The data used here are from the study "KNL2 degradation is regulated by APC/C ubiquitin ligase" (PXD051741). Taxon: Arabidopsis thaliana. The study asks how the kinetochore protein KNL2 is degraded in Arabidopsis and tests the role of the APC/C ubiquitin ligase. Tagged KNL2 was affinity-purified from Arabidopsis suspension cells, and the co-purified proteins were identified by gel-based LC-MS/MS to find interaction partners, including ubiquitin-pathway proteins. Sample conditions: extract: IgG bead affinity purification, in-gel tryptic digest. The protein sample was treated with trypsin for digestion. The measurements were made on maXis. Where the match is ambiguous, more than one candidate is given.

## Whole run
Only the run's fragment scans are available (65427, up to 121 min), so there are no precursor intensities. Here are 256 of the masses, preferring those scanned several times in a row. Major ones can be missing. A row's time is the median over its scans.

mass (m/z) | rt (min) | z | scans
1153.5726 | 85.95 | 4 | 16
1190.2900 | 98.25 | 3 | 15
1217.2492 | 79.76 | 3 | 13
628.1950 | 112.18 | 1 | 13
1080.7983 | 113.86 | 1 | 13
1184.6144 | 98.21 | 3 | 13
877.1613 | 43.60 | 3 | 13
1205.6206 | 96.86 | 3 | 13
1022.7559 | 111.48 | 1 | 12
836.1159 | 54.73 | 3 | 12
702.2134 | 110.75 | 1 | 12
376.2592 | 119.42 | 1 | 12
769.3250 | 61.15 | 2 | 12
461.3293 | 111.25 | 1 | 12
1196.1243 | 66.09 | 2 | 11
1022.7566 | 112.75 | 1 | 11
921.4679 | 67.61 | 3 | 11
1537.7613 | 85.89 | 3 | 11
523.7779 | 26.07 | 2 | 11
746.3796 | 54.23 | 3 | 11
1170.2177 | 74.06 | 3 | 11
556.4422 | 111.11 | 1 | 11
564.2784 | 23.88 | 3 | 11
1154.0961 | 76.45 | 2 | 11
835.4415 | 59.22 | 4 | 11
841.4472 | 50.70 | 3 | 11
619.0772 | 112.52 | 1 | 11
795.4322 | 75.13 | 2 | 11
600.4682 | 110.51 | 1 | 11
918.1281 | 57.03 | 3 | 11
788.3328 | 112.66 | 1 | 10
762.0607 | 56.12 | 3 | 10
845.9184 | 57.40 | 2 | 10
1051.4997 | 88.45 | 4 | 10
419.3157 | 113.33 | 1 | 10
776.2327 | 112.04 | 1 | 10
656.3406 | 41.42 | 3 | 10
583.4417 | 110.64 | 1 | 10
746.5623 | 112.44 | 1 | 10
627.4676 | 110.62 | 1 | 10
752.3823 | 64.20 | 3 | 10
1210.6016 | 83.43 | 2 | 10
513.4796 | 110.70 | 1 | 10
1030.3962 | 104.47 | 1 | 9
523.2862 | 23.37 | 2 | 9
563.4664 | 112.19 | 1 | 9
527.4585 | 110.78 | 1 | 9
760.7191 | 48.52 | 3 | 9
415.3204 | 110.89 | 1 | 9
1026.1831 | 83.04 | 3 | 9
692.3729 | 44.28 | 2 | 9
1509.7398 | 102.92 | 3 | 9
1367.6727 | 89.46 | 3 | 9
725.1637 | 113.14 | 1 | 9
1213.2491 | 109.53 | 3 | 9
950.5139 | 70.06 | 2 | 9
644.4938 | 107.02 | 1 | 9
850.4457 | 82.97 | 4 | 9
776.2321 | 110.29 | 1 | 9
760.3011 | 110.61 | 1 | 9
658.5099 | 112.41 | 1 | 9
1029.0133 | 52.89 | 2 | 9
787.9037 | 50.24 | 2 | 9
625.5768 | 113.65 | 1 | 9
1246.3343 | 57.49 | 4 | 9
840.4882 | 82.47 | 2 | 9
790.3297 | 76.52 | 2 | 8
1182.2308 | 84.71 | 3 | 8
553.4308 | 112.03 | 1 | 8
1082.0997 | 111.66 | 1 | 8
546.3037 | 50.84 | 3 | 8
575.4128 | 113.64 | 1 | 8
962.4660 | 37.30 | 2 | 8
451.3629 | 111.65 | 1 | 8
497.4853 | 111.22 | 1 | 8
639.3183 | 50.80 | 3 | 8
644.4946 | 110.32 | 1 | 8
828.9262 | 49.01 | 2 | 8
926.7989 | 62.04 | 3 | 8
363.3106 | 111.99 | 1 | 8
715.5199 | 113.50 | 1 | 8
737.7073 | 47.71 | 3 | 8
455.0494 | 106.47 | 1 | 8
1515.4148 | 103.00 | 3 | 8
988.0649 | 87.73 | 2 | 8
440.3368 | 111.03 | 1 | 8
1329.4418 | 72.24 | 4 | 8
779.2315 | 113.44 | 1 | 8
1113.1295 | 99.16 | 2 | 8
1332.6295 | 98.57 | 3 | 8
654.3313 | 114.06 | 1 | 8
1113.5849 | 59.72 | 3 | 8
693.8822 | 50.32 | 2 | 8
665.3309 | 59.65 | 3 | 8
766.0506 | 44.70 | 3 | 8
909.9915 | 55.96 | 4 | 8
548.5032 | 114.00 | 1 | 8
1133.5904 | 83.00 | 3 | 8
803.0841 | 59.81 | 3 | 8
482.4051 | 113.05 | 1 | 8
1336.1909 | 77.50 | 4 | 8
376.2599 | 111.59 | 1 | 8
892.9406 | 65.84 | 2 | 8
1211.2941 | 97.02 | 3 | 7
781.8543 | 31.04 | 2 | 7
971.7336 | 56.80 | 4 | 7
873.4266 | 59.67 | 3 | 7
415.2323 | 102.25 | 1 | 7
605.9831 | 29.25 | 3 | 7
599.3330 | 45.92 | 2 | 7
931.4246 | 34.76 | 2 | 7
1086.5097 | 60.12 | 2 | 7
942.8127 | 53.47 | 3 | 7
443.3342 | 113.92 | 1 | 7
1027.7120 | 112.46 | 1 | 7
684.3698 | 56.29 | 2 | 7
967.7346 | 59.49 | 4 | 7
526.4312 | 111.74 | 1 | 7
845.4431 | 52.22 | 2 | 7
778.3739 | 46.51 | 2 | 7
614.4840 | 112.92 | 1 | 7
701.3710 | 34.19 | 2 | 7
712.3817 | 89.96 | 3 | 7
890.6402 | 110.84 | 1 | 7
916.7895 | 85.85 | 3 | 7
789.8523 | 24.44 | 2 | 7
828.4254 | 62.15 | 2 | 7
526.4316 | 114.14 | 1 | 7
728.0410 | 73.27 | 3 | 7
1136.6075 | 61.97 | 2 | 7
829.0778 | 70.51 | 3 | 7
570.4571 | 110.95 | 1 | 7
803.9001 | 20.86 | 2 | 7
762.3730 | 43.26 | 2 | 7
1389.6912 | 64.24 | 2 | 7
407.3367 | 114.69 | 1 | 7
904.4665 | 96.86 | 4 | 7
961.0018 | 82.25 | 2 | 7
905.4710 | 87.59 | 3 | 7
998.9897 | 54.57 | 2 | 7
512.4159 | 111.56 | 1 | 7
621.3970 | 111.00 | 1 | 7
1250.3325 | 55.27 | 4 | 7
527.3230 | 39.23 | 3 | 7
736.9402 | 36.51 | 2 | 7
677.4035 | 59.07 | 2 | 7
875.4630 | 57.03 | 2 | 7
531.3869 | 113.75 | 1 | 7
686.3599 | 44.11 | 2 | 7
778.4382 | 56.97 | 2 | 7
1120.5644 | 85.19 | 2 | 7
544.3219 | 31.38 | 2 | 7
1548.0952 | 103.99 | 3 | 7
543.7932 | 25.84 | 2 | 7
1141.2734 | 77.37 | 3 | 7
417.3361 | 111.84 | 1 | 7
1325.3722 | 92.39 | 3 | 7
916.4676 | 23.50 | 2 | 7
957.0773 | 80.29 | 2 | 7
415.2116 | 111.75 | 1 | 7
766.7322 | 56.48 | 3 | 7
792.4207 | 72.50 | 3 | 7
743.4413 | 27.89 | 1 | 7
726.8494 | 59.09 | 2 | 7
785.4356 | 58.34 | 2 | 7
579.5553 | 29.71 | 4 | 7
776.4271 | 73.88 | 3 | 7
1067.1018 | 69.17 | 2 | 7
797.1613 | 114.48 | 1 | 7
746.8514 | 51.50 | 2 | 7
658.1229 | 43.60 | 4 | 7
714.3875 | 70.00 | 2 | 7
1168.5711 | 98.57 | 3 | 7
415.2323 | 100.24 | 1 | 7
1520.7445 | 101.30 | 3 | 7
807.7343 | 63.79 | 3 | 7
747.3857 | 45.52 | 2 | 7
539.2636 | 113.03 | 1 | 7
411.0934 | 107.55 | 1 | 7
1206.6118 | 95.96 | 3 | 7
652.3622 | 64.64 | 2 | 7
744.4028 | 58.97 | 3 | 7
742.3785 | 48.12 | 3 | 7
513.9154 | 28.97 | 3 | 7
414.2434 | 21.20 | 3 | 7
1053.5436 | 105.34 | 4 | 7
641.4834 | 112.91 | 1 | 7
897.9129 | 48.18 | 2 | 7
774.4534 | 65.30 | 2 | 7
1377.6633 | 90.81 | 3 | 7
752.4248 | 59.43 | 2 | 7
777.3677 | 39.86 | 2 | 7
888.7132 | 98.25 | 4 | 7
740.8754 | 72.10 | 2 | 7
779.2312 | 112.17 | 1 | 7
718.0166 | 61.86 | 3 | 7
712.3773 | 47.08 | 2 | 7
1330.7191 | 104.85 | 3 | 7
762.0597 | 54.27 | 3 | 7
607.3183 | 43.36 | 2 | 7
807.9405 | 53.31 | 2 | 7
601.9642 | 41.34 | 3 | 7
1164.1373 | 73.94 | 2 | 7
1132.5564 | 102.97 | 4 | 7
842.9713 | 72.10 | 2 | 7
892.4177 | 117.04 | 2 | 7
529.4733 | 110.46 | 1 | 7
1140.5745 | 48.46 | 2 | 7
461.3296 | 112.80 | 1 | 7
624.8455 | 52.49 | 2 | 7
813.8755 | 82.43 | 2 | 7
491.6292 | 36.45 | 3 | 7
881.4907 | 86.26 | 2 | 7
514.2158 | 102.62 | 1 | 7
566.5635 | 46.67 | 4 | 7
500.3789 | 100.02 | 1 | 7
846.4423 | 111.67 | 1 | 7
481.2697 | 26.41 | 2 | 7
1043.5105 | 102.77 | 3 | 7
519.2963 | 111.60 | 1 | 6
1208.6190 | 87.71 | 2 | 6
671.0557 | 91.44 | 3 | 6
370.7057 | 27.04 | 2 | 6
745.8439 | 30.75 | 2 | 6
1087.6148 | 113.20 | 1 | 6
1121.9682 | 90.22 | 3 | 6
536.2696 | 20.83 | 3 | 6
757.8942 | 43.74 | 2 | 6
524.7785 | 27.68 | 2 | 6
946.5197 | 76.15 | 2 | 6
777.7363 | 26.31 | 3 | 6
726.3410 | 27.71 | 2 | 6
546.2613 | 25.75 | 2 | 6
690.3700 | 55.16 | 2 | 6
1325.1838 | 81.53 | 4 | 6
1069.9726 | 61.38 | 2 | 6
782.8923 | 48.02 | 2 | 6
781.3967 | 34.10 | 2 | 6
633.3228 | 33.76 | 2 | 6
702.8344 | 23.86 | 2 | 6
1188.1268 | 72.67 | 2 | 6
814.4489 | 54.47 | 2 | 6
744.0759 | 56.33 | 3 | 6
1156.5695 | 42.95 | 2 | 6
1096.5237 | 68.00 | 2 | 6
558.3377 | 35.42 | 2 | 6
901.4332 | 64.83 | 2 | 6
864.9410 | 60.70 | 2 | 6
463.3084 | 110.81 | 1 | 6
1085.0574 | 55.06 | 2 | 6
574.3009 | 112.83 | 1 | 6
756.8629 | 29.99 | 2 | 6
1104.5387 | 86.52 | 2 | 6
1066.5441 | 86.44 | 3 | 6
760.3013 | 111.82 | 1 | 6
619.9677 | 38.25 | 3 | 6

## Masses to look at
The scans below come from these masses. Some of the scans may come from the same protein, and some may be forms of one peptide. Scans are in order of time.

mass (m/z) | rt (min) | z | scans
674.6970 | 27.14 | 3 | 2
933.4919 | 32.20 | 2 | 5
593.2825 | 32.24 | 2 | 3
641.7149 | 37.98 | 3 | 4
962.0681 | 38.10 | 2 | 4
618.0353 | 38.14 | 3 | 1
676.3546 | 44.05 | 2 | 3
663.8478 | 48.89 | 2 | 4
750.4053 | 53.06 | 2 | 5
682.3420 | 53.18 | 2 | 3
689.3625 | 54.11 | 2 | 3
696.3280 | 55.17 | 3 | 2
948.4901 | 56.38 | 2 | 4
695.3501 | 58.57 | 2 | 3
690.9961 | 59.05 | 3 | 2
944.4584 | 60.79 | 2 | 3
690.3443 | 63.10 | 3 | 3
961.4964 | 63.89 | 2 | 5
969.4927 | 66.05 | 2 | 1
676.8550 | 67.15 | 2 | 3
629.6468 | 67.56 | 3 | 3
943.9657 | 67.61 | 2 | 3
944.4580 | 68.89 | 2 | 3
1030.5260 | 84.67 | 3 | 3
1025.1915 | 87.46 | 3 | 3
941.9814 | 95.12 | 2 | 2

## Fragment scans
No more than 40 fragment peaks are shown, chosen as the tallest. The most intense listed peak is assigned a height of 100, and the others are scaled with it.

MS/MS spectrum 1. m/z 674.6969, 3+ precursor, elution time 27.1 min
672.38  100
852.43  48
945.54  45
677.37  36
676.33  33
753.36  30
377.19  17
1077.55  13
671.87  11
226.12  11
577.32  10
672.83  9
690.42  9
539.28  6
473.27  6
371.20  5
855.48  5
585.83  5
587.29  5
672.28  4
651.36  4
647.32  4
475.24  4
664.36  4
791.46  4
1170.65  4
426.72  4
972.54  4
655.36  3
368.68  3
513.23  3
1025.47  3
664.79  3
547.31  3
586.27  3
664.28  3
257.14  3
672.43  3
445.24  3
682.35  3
Matched peaks: 690.42 -> y6 | 791.46 -> y7 | 945.54 -> y9 | 473.27 -> y9++ | 1170.65 -> y11 | 585.83 -> y11++ | 753.36 -> b7 | 377.19 -> b7++ | 852.43 -> b8 | 426.72 -> b8++ | 475.24 -> b9++ | 1077.55 -> b10 | 539.28 -> b10++ | 577.32 -> y11-NH3++ | 368.68 -> b7-NH3++ | 226.12 -> internal PQ | 587.29 -> internal PGTPAY
Rank 1: RGHVTSDVPQPGTPAYIVK
Est. probability: 0.90
Close rivals: none
From: 110 kDa U5 small nuclear ribonucleoprotein component CLO (CLO, Q9LNC5)

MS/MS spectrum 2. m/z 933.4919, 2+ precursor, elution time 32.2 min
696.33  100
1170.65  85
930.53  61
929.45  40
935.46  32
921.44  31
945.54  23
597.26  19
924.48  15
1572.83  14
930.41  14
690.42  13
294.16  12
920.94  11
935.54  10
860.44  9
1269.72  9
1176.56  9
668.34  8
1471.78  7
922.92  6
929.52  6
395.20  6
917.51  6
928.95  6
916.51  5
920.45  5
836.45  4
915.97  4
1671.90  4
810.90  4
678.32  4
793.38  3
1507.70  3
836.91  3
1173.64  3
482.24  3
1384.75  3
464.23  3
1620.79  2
Against scan 1, the neutral mass is about 156.10 Da lighter. The peaks in common include that scan's y6, y9 and y11. Moved by the same mass: scan 1's b7 to 597.26 (b6 here), b8 to 696.33 (b7 here), b10 to 921.44 (b9 here).
Matched peaks: 690.42 -> y6 | 945.54 -> y9 | 1170.65 -> y11 | 1269.72 -> y12 | 1384.75 -> y13 | 1471.78 -> y14 | 1572.83 -> y15 | 1671.90 -> y16 | 836.45 -> y16++ | 294.16 -> b3 | 395.20 -> b4 | 482.24 -> b5 | 597.26 -> b6 | 696.33 -> b7 | 793.38 -> b8 | 921.44 -> b9 | 1176.56 -> b12 | 1507.70 -> b15 | 1620.79 -> b16 | 810.90 -> b16++ | 860.44 -> b17++ | 464.23 -> b5-H2O | 678.32 -> b7-H2O | 668.34 -> a7 | 924.48 -> prec-H2O++
Rank 1: GHVTSDVPQPGTPAYIVK
Est. probability: 0.99
Close rivals: none
From: 110 kDa U5 small nuclear ribonucleoprotein component CLO (CLO, Q9LNC5)

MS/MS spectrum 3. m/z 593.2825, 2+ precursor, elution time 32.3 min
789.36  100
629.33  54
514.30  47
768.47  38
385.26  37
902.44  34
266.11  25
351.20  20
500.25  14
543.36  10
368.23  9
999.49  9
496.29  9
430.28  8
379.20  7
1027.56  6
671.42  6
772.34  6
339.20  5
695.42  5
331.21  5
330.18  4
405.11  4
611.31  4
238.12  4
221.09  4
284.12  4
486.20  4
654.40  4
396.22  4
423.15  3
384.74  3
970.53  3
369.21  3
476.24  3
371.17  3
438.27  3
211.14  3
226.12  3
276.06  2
Matched peaks: 385.26 -> y3 | 514.30 -> y4 | 629.33 -> y5 | 789.36 -> y6 | 902.44 -> y7 | 999.49 -> y8 | 500.25 -> y8++ | 284.12 -> b3 | 368.23 -> y3-NH3 | 496.29 -> y4-H2O | 266.11 -> b3-H2O | 379.20 -> b4-H2O | 211.14 -> internal PL | 276.06 -> internal C[+57.0215]D | 371.17 -> internal PLC[+57.0215] | 405.11 -> internal C[+57.0215]DE | 486.20 -> internal PLC[+57.0215]D
Rank 1: EGPLC[+57.0215]DEPIR
Est. probability: 0.99
Close rivals: none
From: 110 kDa U5 small nuclear ribonucleoprotein component CLO (CLO, Q9LNC5) (or a close relative)

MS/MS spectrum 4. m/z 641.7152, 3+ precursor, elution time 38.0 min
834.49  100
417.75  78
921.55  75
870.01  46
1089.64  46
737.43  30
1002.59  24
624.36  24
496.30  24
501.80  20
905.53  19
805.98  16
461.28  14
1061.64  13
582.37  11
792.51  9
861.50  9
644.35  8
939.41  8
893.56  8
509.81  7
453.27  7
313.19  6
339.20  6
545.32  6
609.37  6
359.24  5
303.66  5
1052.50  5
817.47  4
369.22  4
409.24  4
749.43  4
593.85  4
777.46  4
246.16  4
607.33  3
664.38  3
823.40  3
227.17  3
Matched peaks: 246.16 -> y2 | 359.24 -> y3 | 496.30 -> y4 | 624.36 -> y5 | 737.43 -> y6 | 834.49 -> y7 | 417.75 -> y7++ | 905.53 -> y8 | 453.27 -> y8++ | 1002.59 -> y9 | 501.80 -> y9++ | 749.43 -> y13++ | 805.98 -> y14++ | 870.01 -> y15++ | 313.19 -> b3 | 582.37 -> b5 | 792.51 -> b7 | 921.55 -> b8 | 461.28 -> b8++ | 509.81 -> b9++ | 1089.64 -> b10 | 545.32 -> b10++ | 593.85 -> b11++ | 607.33 -> y5-NH3 | 817.47 -> y7-NH3 | 861.50 -> y15-NH3++ | 893.56 -> a8 | 1061.64 -> a10 | 339.20 -> internal PIQ | 644.35 -> internal PAPIQH
Rank 1: AIQLRPLEPAPIQHLAR
Est. probability: 0.99
Close rivals: none
From: 110 kDa U5 small nuclear ribonucleoprotein component CLO (CLO, Q9LNC5) (or a close relative)

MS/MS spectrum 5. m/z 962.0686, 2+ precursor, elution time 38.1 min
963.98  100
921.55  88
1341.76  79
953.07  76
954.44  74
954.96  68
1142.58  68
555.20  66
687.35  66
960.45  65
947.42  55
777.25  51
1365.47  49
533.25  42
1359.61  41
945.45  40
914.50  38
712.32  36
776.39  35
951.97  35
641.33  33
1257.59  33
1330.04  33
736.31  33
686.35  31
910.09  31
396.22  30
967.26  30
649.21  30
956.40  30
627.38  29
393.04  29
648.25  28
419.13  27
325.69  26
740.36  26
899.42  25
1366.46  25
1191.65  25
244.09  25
Matched peaks: 1341.76 -> y12 | 921.55 -> b8 | 953.07 -> prec-H2O++
Rank 1: AIQLRPLEPAPIQHLAR
Est. probability: 0.60
Close rivals: other, 0.40
From: 110 kDa U5 small nuclear ribonucleoprotein component CLO (CLO, Q9LNC5) (or a close relative), if the peptide is right

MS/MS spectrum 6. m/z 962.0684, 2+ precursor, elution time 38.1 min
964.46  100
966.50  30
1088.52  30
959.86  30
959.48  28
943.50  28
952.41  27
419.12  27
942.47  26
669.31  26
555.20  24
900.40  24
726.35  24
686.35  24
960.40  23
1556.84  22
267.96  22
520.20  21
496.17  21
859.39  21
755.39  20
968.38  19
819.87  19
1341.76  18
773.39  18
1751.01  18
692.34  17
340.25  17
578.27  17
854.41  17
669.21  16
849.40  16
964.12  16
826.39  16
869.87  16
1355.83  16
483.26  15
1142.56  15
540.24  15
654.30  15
Matched peaks: 1341.76 -> y12
Rank 1: AIQLRPLEPAPIQHLAR
Est. probability: 0.60
Close rivals: other, 0.40
From: 110 kDa U5 small nuclear ribonucleoprotein component CLO (CLO, Q9LNC5) (or a close relative), if the peptide is right

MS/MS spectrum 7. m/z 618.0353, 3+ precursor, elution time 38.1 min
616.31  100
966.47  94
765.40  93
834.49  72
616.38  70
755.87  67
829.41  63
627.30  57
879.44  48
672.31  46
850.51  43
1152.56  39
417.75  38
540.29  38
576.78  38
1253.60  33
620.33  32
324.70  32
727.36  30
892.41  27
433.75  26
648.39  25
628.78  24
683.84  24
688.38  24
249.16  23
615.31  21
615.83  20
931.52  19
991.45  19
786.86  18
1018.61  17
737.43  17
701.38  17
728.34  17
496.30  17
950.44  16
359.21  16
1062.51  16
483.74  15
Against scan 4, this peptide measures about 71.04 Da lighter. Recurring here: scan 4's y4, y6, y7 and y7++. Moved by the same mass: that scan's b8 to 850.51 (b7 here), b10 to 1018.61 (b9 here).
Matched peaks: 496.30 -> y4 | 737.43 -> y6 | 834.49 -> y7 | 417.75 -> y7++ | 850.51 -> b7 | 1018.61 -> b9
Rank 1: IQLRPLEPAPIQHLAR
Est. probability: 0.80
Close rivals: other, 0.20
From: 110 kDa U5 small nuclear ribonucleoprotein component CLO (CLO, Q9LNC5) (or a close relative), if the peptide is right

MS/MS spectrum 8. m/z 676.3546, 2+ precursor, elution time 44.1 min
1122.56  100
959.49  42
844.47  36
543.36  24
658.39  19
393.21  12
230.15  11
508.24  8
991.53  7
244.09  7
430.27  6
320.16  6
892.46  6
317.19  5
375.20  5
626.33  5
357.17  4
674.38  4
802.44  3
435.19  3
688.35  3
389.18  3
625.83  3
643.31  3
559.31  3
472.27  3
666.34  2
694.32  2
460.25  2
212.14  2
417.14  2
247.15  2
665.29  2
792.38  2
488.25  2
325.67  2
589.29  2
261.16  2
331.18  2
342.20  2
Matched peaks: 317.19 -> y3 | 430.27 -> y4 | 543.36 -> y5 | 658.39 -> y6 | 844.47 -> y7 | 959.49 -> y8 | 1122.56 -> y9 | 625.83 -> y10++ | 230.15 -> b2 | 393.21 -> b3 | 508.24 -> b4 | 694.32 -> b5 | 212.14 -> b2-H2O | 375.20 -> b3-H2O | 342.20 -> internal DLL | 417.14 -> internal DWD
Rank 1: TKYDWDLLAAR
Est. probability: 0.99
Close rivals: none
From: 110 kDa U5 small nuclear ribonucleoprotein component CLO (CLO, Q9LNC5) (or a close relative)

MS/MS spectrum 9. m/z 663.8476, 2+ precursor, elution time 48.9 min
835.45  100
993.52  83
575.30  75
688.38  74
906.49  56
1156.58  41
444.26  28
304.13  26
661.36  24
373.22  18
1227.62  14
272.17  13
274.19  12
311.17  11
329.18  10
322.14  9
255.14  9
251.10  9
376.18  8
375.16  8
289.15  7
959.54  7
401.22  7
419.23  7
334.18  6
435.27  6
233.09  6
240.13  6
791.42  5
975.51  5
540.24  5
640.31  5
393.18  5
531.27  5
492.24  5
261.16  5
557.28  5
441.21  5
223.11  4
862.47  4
Matched peaks: 272.17 -> y2 | 373.22 -> y3 | 444.26 -> y4 | 575.30 -> y5 | 688.38 -> y6 | 835.45 -> y7 | 906.49 -> y8 | 993.52 -> y9 | 1156.58 -> y10 | 1227.62 -> y11 | 334.18 -> b3 | 492.24 -> b5 | 255.14 -> y2-NH3 | 557.28 -> y5-H2O | 975.51 -> y9-H2O | 223.11 -> internal YS-CO | 233.09 -> internal YS-H2O | 251.10 -> internal YS | 261.16 -> internal FL | 304.13 -> internal MAT | 322.14 -> internal AYS | 393.18 -> internal AYSA | 419.23 -> internal SAFL
Rank 1: VAYSAFLMATPR
Est. probability: 0.99
Close rivals: none
From: 110 kDa U5 small nuclear ribonucleoprotein component CLO (CLO, Q9LNC5) (or a close relative)

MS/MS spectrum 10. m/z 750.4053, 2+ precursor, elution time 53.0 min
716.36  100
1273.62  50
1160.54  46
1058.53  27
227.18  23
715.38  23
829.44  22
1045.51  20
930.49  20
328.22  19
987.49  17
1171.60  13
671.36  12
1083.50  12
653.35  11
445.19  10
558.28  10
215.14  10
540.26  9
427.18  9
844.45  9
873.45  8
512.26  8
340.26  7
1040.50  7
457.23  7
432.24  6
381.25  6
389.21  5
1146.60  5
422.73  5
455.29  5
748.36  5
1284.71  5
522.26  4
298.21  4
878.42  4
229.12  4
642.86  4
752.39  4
Matched peaks: 389.21 -> y3 | 716.36 -> y6 | 829.44 -> y7 | 930.49 -> y8 | 1045.51 -> y9 | 1160.54 -> y10 | 1273.62 -> y11 | 227.18 -> b2 | 340.26 -> b3 | 455.29 -> b4 | 671.36 -> b6 | 653.35 -> b6-H2O | 215.14 -> internal TL | 229.12 -> internal LD | 445.19 -> internal LDDT | 457.23 -> internal LLDD
Rank 1: ILLDDTLPTEVDR
Est. probability: 0.90
Close rivals: none
From: 110 kDa U5 small nuclear ribonucleoprotein component CLO (CLO, Q9LNC5) (or a close relative)

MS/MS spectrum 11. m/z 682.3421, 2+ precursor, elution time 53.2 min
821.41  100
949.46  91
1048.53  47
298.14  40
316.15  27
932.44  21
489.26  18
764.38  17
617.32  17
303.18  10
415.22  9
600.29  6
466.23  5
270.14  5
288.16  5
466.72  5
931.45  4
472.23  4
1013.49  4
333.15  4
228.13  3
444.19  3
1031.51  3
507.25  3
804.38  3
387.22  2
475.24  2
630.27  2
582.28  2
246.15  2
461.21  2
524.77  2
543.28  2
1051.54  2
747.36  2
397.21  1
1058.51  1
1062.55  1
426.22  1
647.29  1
Matched peaks: 246.15 -> y2 | 303.18 -> y3 | 489.26 -> y4 | 617.32 -> y5 | 764.38 -> y6 | 821.41 -> y7 | 949.46 -> y8 | 475.24 -> y8++ | 1048.53 -> y9 | 524.77 -> y9++ | 316.15 -> b3 | 415.22 -> b4 | 543.28 -> b5 | 600.29 -> b6 | 747.36 -> b7 | 472.23 -> y4-NH3 | 804.38 -> y7-NH3 | 932.44 -> y8-NH3 | 466.72 -> y8-NH3++ | 1031.51 -> y9-NH3 | 298.14 -> b3-H2O | 397.21 -> b4-H2O | 582.28 -> b6-H2O | 288.16 -> a3 | 387.22 -> a4 | 333.15 -> internal QGF | 461.21 -> internal QGFQ
Rank 1: DSIVQGFQWGAR
Est. probability: 0.99
Close rivals: none
From: 110 kDa U5 small nuclear ribonucleoprotein component CLO (CLO, Q9LNC5) (or a close relative)

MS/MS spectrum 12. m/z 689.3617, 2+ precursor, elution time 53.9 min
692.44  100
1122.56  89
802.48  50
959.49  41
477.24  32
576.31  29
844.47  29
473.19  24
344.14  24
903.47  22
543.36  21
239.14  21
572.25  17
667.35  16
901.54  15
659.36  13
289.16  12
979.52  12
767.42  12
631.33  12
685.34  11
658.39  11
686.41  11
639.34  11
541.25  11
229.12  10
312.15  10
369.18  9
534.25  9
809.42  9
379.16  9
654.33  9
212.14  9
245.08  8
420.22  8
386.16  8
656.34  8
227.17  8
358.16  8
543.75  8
Relative to scan 8, the neutral mass is about 26.01 Da heavier. The peaks in common include that scan's y5, y6, y7, y8 and y9. Shifted by that mass: that scan's b4 to 534.25.
Matched peaks: 543.36 -> y5 | 658.39 -> y6 | 844.47 -> y7 | 959.49 -> y8 | 1122.56 -> y9 | 534.25 -> b4 | 239.14 -> b2-NH3
Rank 1: [+26.0157]-TKYDWDLLAAR
Est. probability: 0.75
Close rivals: other, 0.25
From: 110 kDa U5 small nuclear ribonucleoprotein component CLO (CLO, Q9LNC5) (or a close relative), if the peptide is right

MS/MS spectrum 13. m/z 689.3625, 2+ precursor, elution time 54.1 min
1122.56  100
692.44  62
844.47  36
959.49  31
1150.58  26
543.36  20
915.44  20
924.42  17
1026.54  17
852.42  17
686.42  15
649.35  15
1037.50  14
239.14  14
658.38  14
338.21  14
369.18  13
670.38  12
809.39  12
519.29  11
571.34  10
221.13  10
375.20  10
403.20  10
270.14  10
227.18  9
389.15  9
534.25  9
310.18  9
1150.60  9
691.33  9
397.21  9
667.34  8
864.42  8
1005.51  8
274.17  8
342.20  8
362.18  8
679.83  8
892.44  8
Against scan 8, this peptide measures about 26.02 Da heavier. The peaks in common include scan 8's y5, y6, y7, y8 and y9. Moved by the same mass: that scan's b4 to 534.25.
Matched peaks: 543.36 -> y5 | 658.38 -> y6 | 844.47 -> y7 | 959.49 -> y8 | 1122.56 -> y9 | 534.25 -> b4 | 239.14 -> b2-NH3 | 342.20 -> internal DLL
Rank 1: [+26.0157]-TKYDWDLLAAR
Est. probability: 0.75
Close rivals: other, 0.25
From: 110 kDa U5 small nuclear ribonucleoprotein component CLO (CLO, Q9LNC5) (or a close relative), if the peptide is right

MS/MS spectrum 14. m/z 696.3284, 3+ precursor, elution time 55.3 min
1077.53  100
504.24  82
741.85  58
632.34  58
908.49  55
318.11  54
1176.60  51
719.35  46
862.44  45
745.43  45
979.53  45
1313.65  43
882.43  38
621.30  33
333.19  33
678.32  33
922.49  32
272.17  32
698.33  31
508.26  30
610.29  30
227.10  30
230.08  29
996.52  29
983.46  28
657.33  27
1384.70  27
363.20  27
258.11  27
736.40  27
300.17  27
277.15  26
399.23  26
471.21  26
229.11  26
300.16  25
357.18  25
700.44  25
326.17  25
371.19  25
Matched peaks: 882.43 -> y8 | 983.46 -> y9
Rank 1: VADPVVSFC[+57.0215]ETVVESSSM[+15.9949]K
Est. probability: 0.60
Close rivals: other, 0.40
From: 110 kDa U5 small nuclear ribonucleoprotein component CLO (CLO, Q9LNC5) (or a close relative), if the peptide is right

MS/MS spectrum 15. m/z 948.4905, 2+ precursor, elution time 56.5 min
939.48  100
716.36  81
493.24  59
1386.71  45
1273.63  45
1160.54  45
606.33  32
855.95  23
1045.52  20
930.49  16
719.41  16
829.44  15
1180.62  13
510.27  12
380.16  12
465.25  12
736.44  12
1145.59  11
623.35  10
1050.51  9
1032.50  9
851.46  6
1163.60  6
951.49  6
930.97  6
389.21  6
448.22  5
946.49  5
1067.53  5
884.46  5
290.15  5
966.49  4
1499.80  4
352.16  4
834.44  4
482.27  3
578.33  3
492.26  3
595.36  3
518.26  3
Against scan 10, this peptide measures about 396.17 Da heavier. The peaks in common include scan 10's y3, y6, y7, y8, y9, y10 and y11. Shifted by that mass: scan 10's b2 to 623.35 (b6 here), b3 to 736.44 (b7 here), b4 to 851.46 (b8 here), b6 to 1067.53 (b10 here).
Matched peaks: 290.15 -> y2 | 389.21 -> y3 | 518.26 -> y4 | 716.36 -> y6 | 829.44 -> y7 | 930.49 -> y8 | 1045.52 -> y9 | 1160.54 -> y10 | 1273.63 -> y11 | 1386.71 -> y12 | 1499.80 -> y13 | 855.95 -> y15++ | 884.46 -> y16++ | 510.27 -> b5 | 623.35 -> b6 | 736.44 -> b7 | 851.46 -> b8 | 966.49 -> b9 | 1067.53 -> b10 | 1180.62 -> b11 | 380.16 -> b4-NH3 | 492.26 -> b5-H2O | 493.24 -> b5-NH3 | 606.33 -> b6-NH3 | 719.41 -> b7-NH3 | 834.44 -> b8-NH3 | 1050.51 -> b10-NH3 | 1163.60 -> b11-NH3 | 482.27 -> a5 | 595.36 -> a6 | 939.48 -> prec-H2O++
Rank 1: QGPNILLDDTLPTEVDR
Est. probability: 0.99
Close rivals: none
From: 110 kDa U5 small nuclear ribonucleoprotein component CLO (CLO, Q9LNC5)

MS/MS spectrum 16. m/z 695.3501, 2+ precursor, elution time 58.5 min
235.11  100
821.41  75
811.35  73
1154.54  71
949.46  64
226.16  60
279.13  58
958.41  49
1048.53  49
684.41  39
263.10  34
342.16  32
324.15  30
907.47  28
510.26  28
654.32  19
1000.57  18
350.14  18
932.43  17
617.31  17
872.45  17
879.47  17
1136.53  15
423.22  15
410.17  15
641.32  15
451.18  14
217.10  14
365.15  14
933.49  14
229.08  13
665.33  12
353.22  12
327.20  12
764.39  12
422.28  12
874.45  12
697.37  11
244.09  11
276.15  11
Matched peaks: 617.31 -> y5 | 764.39 -> y6 | 821.41 -> y7 | 949.46 -> y8 | 1048.53 -> y9 | 229.08 -> b2 | 342.16 -> b3 | 932.43 -> y8-NH3 | 324.15 -> b3-H2O | 423.22 -> b4-H2O
Rank 1: [+26.0157]-DSIVQGFQWGAR
Est. probability: 0.45
Close rivals: other, 0.55
From: 110 kDa U5 small nuclear ribonucleoprotein component CLO (CLO, Q9LNC5) (or a close relative), if the peptide is right

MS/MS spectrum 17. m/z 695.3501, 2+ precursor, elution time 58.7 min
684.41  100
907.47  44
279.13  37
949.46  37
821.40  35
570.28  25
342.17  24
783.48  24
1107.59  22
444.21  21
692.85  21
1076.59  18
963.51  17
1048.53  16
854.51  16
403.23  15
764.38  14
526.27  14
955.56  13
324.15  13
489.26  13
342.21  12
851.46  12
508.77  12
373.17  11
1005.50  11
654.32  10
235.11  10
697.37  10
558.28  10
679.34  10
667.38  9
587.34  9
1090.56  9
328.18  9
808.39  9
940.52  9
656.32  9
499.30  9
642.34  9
Matched peaks: 489.26 -> y4 | 764.38 -> y6 | 821.40 -> y7 | 949.46 -> y8 | 1048.53 -> y9 | 342.17 -> b3 | 324.15 -> b3-H2O
Rank 1: [+26.0157]-DSIVQGFQWGAR
Est. probability: 0.25
Close rivals: other, 0.75
From: 110 kDa U5 small nuclear ribonucleoprotein component CLO (CLO, Q9LNC5) (or a close relative), if the peptide is right

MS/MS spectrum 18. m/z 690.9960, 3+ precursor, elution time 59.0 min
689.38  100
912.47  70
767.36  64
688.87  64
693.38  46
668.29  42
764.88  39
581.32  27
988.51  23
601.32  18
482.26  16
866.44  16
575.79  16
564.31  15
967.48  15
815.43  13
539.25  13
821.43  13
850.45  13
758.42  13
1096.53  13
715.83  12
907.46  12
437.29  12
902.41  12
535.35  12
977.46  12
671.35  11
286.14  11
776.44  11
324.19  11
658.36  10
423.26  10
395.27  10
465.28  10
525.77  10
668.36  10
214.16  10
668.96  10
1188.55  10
Matched peaks: 539.25 -> y5 | 668.29 -> y6 | 767.36 -> y7 | 866.44 -> y8 | 967.48 -> y9 | 1096.53 -> y10 | 286.14 -> b3 | 482.26 -> b5 | 581.32 -> b6 | 668.36 -> b7 | 815.43 -> b8 | 977.46 -> y18-H2O++
Rank 1: VADPVVSFC[+57.0215]ETVVESSSMK
Est. probability: 0.99
Close rivals: none
From: 110 kDa U5 small nuclear ribonucleoprotein component CLO (CLO, Q9LNC5) (or a close relative)

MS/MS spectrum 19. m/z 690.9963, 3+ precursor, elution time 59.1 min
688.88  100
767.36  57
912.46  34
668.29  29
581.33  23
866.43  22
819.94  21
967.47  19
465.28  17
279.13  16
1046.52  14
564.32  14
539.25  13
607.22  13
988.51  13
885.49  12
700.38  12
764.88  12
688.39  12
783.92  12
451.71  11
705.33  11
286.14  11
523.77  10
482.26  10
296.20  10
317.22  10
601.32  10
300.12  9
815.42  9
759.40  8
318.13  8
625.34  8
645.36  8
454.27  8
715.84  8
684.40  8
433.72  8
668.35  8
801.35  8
Same precursor as scan 18 and at about the same time. The peaks in common include that scan's b6, b7, b8, y5, y6, y7, y8 and y9.
Matched peaks: 539.25 -> y5 | 668.29 -> y6 | 767.36 -> y7 | 866.43 -> y8 | 433.72 -> y8++ | 967.47 -> y9 | 286.14 -> b3 | 482.26 -> b5 | 581.33 -> b6 | 668.35 -> b7 | 815.42 -> b8 | 454.27 -> a5 | 296.20 -> internal PVV
Rank 1: VADPVVSFC[+57.0215]ETVVESSSMK
Est. probability: 0.99
Close rivals: none
From: 110 kDa U5 small nuclear ribonucleoprotein component CLO (CLO, Q9LNC5) (or a close relative)

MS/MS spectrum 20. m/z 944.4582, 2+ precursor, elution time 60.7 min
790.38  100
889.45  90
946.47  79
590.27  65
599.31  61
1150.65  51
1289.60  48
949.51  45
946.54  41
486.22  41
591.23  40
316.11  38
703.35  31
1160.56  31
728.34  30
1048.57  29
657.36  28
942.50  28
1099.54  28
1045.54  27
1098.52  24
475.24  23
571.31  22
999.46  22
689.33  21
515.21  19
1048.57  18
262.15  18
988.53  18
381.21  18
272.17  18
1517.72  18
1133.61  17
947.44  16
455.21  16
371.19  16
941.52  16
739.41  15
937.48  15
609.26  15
Matched peaks: 475.24 -> y3 | 590.27 -> y4 | 703.35 -> y5 | 790.38 -> y6 | 889.45 -> y7 | 988.53 -> y8 | 1045.54 -> y9 | 1160.56 -> y10 | 1289.60 -> y11 | 1517.72 -> y13 | 371.19 -> b4 | 486.22 -> b5 | 599.31 -> b6 | 728.34 -> b7 | 999.46 -> b10 | 1098.52 -> b11 | 571.31 -> a6 | 316.11 -> internal AED
Rank 1: GLAEDIEN[+0.9840]GVVSIDWNR
Est. probability: 0.99
Close rivals: none
From: 110 kDa U5 small nuclear ribonucleoprotein component CLO (CLO, Q9LNC5) (or a close relative)

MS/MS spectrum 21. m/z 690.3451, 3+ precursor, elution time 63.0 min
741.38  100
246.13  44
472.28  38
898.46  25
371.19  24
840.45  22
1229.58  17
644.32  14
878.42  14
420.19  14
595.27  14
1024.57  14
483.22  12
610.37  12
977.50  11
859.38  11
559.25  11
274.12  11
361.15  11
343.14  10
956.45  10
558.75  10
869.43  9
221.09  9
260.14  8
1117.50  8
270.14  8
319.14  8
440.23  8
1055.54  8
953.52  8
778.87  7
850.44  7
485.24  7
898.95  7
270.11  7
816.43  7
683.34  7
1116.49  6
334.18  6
Matched peaks: 472.28 -> y4 | 644.32 -> y6 | 741.38 -> y7 | 371.19 -> y7++ | 840.45 -> y8 | 953.52 -> y9 | 1024.57 -> y10 | 274.12 -> b2 | 361.15 -> b3 | 859.38 -> b7 | 1116.49 -> b9 | 558.75 -> b9++ | 1229.58 -> b10 | 343.14 -> b3-H2O | 246.13 -> a2 | 270.11 -> internal PGD | 334.18 -> internal SVF | 595.27 -> internal PGDPLD | 559.25 -> b9++ 13C | 1117.50 -> b9 13C
Rank 1: C[+57.0215]LSVFDHWAIVPGDPLDK
Est. probability: 0.99
Close rivals: none
From: 110 kDa U5 small nuclear ribonucleoprotein component CLO (CLO, Q9LNC5) (or a close relative)

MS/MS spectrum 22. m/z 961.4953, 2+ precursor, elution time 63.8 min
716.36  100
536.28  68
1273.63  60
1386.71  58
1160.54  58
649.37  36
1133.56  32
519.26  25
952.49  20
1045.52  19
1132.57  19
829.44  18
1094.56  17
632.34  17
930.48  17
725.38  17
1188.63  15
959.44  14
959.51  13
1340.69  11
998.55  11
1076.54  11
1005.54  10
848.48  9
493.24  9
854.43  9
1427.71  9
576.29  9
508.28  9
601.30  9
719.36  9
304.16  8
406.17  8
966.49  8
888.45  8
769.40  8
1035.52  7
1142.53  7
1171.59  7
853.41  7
Matched peaks: 716.36 -> y6 | 829.44 -> y7 | 930.48 -> y8 | 1045.52 -> y9 | 1160.54 -> y10 | 1273.63 -> y11 | 1386.71 -> y12 | 536.28 -> b5 | 649.37 -> b6 | 1142.53 -> y10-H2O | 406.17 -> b4-NH3 | 519.26 -> b5-NH3 | 632.34 -> b6-NH3 | 1076.54 -> b10-NH3 | 1188.63 -> b11-H2O | 952.49 -> prec-H2O++
Rank 1: [+26.0157]-QGPNILLDDTLPTEVDR
Est. probability: 0.35
Close rivals: other, 0.65
From: 110 kDa U5 small nuclear ribonucleoprotein component CLO (CLO, Q9LNC5), if the peptide is right

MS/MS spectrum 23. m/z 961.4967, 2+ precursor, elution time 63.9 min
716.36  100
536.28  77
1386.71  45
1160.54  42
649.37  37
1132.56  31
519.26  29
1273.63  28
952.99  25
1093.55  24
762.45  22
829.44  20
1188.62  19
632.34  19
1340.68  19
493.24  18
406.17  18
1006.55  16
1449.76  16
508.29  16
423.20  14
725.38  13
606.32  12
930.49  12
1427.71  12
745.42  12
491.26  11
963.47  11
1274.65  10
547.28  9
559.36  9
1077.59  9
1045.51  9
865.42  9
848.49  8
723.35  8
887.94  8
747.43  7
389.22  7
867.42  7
Compared with scan 15, the neutral mass is about 26.01 Da heavier. Shared peaks include that scan's y3, y6, y7, y8, y9, y10, y11 and y12. Shifted by that mass: that scan's b5 to 536.28, b6 to 649.37, b7 to 762.45, b10 to 1093.55.
Matched peaks: 389.22 -> y3 | 716.36 -> y6 | 829.44 -> y7 | 930.49 -> y8 | 1045.51 -> y9 | 1160.54 -> y10 | 1273.63 -> y11 | 1386.71 -> y12 | 423.20 -> b4 | 536.28 -> b5 | 649.37 -> b6 | 762.45 -> b7 | 1093.55 -> b10 | 406.17 -> b4-NH3 | 519.26 -> b5-NH3 | 632.34 -> b6-NH3 | 745.42 -> b7-NH3 | 1188.62 -> b11-H2O | 508.29 -> a5 | 952.99 -> prec-NH3++
Rank 1: [+26.0157]-QGPNILLDDTLPTEVDR
Est. probability: 0.85
Close rivals: other, 0.15
From: 110 kDa U5 small nuclear ribonucleoprotein component CLO (CLO, Q9LNC5)

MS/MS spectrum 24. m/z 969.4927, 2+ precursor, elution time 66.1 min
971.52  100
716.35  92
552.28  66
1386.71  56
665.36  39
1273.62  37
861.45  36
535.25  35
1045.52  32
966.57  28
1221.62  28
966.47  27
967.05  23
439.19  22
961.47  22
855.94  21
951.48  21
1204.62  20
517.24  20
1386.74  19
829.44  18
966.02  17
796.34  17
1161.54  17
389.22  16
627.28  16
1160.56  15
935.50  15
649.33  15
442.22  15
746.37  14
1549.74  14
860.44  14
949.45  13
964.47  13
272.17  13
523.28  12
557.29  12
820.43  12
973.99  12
Against scan 15, the neutral mass is about 42.00 Da heavier. The peaks in common include that scan's y3, y6, y7, y9, y10, y11, y12 and y15++. Moved by the same mass: that scan's b5 to 552.28, b6 to 665.36.
Matched peaks: 389.22 -> y3 | 716.35 -> y6 | 829.44 -> y7 | 1045.52 -> y9 | 1160.56 -> y10 | 1273.62 -> y11 | 1386.71 -> y12 | 855.94 -> y15++ | 439.19 -> b4 | 552.28 -> b5 | 665.36 -> b6 | 535.25 -> b5-NH3 | 1204.62 -> b11-H2O
Rank 1: [+42.0106]-QGPNILLDDTLPTEVDR
Est. probability: 0.90
Close rivals: none
From: 110 kDa U5 small nuclear ribonucleoprotein component CLO (CLO, Q9LNC5)

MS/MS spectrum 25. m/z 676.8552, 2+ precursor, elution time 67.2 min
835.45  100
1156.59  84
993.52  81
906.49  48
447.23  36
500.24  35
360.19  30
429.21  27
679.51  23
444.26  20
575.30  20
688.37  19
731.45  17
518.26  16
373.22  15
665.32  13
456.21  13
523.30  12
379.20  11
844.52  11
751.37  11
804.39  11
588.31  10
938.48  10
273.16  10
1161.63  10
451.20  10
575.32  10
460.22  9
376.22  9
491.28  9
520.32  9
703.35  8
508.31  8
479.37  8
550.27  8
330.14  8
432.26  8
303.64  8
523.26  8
Compared with scan 9, the neutral mass is about 26.02 Da heavier. Recurring here: that scan's y3, y4, y5, y6, y7, y8, y9 and y10. Shifted by that mass: scan 9's b3 to 360.19, b5 to 518.26.
Matched peaks: 373.22 -> y3 | 444.26 -> y4 | 575.30 -> y5 | 688.37 -> y6 | 835.45 -> y7 | 906.49 -> y8 | 993.52 -> y9 | 1156.59 -> y10 | 360.19 -> b3 | 447.23 -> b4 | 518.26 -> b5 | 665.32 -> b6 | 429.21 -> b4-H2O | 500.24 -> b5-H2O
Rank 1: [+26.0157]-VAYSAFLMATPR
Est. probability: 0.90
Close rivals: none
From: 110 kDa U5 small nuclear ribonucleoprotein component CLO (CLO, Q9LNC5) (or a close relative)

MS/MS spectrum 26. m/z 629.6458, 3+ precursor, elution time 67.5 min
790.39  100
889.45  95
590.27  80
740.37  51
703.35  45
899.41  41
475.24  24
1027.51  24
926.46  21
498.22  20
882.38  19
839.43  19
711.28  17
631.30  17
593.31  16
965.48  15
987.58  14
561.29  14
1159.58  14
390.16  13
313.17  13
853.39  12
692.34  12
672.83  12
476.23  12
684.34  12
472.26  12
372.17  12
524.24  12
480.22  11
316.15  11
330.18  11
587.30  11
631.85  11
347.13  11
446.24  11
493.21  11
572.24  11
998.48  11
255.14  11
Compared with scan 20, this peptide measures about 0.99 Da lighter. The peaks in common include scan 20's y3, y4, y5, y6 and y7. Moved by the same mass: that scan's b10 to 998.48, y10 to 1159.58.
Matched peaks: 475.24 -> y3 | 590.27 -> y4 | 703.35 -> y5 | 790.39 -> y6 | 889.45 -> y7 | 1159.58 -> y10 | 899.41 -> b9 | 998.48 -> b10 | 692.34 -> y12-H2O++ | 882.38 -> b9-NH3 | 316.15 -> internal SID
Rank 1: GLAEDIENGVVSIDWNR
Est. probability: 0.90
Close rivals: none
From: 110 kDa U5 small nuclear ribonucleoprotein component CLO (CLO, Q9LNC5) (or a close relative)

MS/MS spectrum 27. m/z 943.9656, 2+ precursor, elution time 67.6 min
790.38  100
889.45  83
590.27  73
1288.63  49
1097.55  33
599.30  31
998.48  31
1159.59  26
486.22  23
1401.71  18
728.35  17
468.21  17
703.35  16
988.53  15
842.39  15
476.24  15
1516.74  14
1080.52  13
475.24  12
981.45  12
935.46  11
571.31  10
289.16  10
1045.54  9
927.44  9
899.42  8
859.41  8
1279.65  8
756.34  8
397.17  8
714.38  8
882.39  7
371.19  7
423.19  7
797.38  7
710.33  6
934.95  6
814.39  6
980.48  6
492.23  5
The same neutral mass as scan 26, at another charge and at about the same time. The peaks in common include scan 26's b9, b10, y3, y4, y5, y6, y7 and y10.
Matched peaks: 289.16 -> y2 | 475.24 -> y3 | 590.27 -> y4 | 703.35 -> y5 | 790.38 -> y6 | 889.45 -> y7 | 988.53 -> y8 | 1045.54 -> y9 | 1159.59 -> y10 | 1288.63 -> y11 | 1401.71 -> y12 | 1516.74 -> y13 | 371.19 -> b4 | 486.22 -> b5 | 599.30 -> b6 | 728.35 -> b7 | 842.39 -> b8 | 899.42 -> b9 | 998.48 -> b10 | 1097.55 -> b11 | 814.39 -> y14-H2O++ | 468.21 -> b5-H2O | 710.33 -> b7-H2O | 882.39 -> b9-NH3 | 980.48 -> b10-H2O | 981.45 -> b10-NH3 | 1080.52 -> b11-NH3 | 1279.65 -> b13-H2O | 571.31 -> a6 | 934.95 -> prec-H2O++ | 935.46 -> prec-NH3++
Rank 1: GLAEDIENGVVSIDWNR
Est. probability: 0.99
Close rivals: none
From: 110 kDa U5 small nuclear ribonucleoprotein component CLO (CLO, Q9LNC5) (or a close relative)

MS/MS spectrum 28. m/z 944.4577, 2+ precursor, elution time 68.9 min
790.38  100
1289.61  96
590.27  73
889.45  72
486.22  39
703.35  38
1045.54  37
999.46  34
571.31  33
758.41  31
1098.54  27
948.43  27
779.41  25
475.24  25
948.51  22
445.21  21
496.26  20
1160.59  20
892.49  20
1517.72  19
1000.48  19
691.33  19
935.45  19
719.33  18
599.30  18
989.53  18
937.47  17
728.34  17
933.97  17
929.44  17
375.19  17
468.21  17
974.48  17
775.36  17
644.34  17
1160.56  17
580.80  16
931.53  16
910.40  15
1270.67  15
The same precursor as scan 20, but 8 min later. Shared peaks include scan 20's y4, y5, y6, y7, y9, y10, y11 and y13.
Matched peaks: 475.24 -> y3 | 590.27 -> y4 | 703.35 -> y5 | 790.38 -> y6 | 889.45 -> y7 | 1045.54 -> y9 | 1160.56 -> y10 | 1289.61 -> y11 | 1517.72 -> y13 | 486.22 -> b5 | 599.30 -> b6 | 728.34 -> b7 | 999.46 -> b10 | 1098.54 -> b11 | 468.21 -> b5-H2O | 571.31 -> a6 | 935.45 -> prec-H2O++
Rank 1: GLAEDIEN[+0.9840]GVVSIDWNR
Est. probability: 0.99
Close rivals: none
From: 110 kDa U5 small nuclear ribonucleoprotein component CLO (CLO, Q9LNC5) (or a close relative)

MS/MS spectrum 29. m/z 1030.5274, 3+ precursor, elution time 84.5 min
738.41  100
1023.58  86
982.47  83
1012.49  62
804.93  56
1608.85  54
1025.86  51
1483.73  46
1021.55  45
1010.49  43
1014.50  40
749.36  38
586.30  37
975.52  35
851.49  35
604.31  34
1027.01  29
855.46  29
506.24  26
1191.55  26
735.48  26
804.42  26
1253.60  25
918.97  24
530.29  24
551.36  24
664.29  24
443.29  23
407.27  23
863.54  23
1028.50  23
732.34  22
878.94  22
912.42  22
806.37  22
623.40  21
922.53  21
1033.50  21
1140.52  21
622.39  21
Matched peaks: 738.41 -> y6 | 851.49 -> y7 | 922.53 -> y8 | 1023.58 -> y9 | 804.42 -> y14++ | 918.97 -> y16++ | 975.52 -> y17++ | 586.30 -> b5 | 749.36 -> b6 | 912.42 -> b7 | 1140.52 -> b9 | 1253.60 -> b10
Rank 1: LM[+15.9949]EPVYYVEIQTPIDC[+57.0215]VTAIYTVLSR
Est. probability: 0.90
Close rivals: none
From: 110 kDa U5 small nuclear ribonucleoprotein component CLO (CLO, Q9LNC5) (or a close relative)
Further peaks fit a co-eluting peptide: APLVVAAIQTLGNMGESLFK [z=2] - 551.36 -> b6 | 622.39 -> b7 | 735.48 -> b8 | 863.54 -> b9

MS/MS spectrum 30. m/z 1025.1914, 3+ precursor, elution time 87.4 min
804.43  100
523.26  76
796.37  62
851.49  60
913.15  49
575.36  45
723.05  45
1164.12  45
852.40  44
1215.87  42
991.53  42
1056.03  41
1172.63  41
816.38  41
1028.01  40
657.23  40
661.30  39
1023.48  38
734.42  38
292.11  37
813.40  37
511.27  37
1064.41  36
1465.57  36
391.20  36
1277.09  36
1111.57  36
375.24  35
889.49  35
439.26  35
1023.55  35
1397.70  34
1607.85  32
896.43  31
Against scan 29, this peptide measures about 16.01 Da lighter. Recurring here: scan 29's y7 and y14++. Shifted by that mass: that scan's b7 to 896.43.
Matched peaks: 375.24 -> y3 | 575.36 -> y5 | 851.49 -> y7 | 1397.70 -> y12 | 1607.85 -> y14 | 804.43 -> y14++ | 896.43 -> b7 | 523.26 -> internal PVYY
Rank 1: LMEPVYYVEIQTPIDC[+57.0215]VTAIYTVLSR
Est. probability: 0.60
Close rivals: other, 0.40
From: 110 kDa U5 small nuclear ribonucleoprotein component CLO (CLO, Q9LNC5) (or a close relative), if the peptide is right

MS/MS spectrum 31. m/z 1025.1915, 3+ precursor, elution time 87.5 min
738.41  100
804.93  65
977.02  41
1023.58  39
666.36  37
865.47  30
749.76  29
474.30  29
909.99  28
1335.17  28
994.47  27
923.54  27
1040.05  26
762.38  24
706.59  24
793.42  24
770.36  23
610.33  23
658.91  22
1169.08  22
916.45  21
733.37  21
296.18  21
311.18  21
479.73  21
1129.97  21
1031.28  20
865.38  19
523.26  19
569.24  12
Matched peaks: 474.30 -> y4 | 738.41 -> y6 | 1023.58 -> y9 | 1040.05 -> y18++ | 523.26 -> internal PVYY
Rank 1: LMEPVYYVEIQTPIDC[+57.0215]VTAIYTVLSR
Est. probability: 0.60
Close rivals: other, 0.40
From: 110 kDa U5 small nuclear ribonucleoprotein component CLO (CLO, Q9LNC5) (or a close relative), if the peptide is right

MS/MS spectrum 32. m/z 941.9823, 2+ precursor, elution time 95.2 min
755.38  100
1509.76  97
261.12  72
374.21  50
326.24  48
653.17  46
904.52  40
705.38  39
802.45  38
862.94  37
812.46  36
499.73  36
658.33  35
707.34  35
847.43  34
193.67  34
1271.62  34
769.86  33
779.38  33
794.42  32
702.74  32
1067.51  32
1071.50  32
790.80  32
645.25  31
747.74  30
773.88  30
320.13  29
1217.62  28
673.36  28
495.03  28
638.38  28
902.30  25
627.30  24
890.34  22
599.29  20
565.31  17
Matched peaks: -
Rank 1: unassigned

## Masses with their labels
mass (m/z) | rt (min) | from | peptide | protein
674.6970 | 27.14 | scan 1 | RGHVTSDVPQPGTPAYIVK | CLO
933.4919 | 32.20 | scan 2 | GHVTSDVPQPGTPAYIVK | CLO
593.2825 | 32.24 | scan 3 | EGPLC[+57.0215]DEPIR | CLO (or a close relative)
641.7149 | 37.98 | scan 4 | AIQLRPLEPAPIQHLAR | CLO (or a close relative)
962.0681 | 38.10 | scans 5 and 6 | AIQLRPLEPAPIQHLAR (uncertain) | CLO (or a close relative), if the peptide is right
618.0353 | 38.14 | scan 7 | IQLRPLEPAPIQHLAR (uncertain) | CLO (or a close relative), if the peptide is right
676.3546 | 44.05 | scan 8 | TKYDWDLLAAR | CLO (or a close relative)
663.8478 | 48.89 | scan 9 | VAYSAFLMATPR | CLO (or a close relative)
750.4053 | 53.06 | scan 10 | ILLDDTLPTEVDR | CLO (or a close relative)
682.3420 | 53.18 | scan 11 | DSIVQGFQWGAR | CLO (or a close relative)
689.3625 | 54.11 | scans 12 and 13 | [+26.0157]-TKYDWDLLAAR (uncertain) | CLO (or a close relative), if the peptide is right
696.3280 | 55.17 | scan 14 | VADPVVSFC[+57.0215]ETVVESSSM[+15.9949]K (uncertain) | CLO (or a close relative), if the peptide is right
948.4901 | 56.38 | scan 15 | QGPNILLDDTLPTEVDR | CLO
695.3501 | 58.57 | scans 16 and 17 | [+26.0157]-DSIVQGFQWGAR (only a guess) | CLO (or a close relative), if the peptide is right
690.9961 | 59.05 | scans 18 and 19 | VADPVVSFC[+57.0215]ETVVESSSMK | CLO (or a close relative)
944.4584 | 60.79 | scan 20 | GLAEDIEN[+0.9840]GVVSIDWNR | CLO (or a close relative)
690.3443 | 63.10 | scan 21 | C[+57.0215]LSVFDHWAIVPGDPLDK | CLO (or a close relative)
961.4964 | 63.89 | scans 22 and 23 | [+26.0157]-QGPNILLDDTLPTEVDR | CLO
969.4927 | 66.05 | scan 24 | [+42.0106]-QGPNILLDDTLPTEVDR | CLO
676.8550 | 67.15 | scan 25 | [+26.0157]-VAYSAFLMATPR | CLO (or a close relative)
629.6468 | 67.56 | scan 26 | GLAEDIENGVVSIDWNR | CLO (or a close relative)
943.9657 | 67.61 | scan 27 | GLAEDIENGVVSIDWNR | CLO (or a close relative)
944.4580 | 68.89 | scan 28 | GLAEDIEN[+0.9840]GVVSIDWNR | CLO (or a close relative)
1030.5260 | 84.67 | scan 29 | LM[+15.9949]EPVYYVEIQTPIDC[+57.0215]VTAIYTVLSR | CLO (or a close relative)
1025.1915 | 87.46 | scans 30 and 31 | LMEPVYYVEIQTPIDC[+57.0215]VTAIYTVLSR (uncertain) | CLO (or a close relative), if the peptide is right
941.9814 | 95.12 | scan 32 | unlabelled | -

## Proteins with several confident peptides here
- Scans 1, 2, 3, 4, 8, 9, 10, 11, 15, 18, 19, 20, 21, 23, 24, 25, 26, 27, 28 and 29: 13 peptides of 110 kDa U5 small nuclear ribonucleoprotein component CLO (CLO, Q9LNC5). These scans cover residues 669-687, 709-725, 734-744, 754-770, 778-799, 829-866, 868-886 and 911-945 of its 987 residues. 10 of the peptides could also come from a close relative. Scans 5, 6, 7, 12, 13, 14, 16, 17, 22, 30 and 31 may belong here too.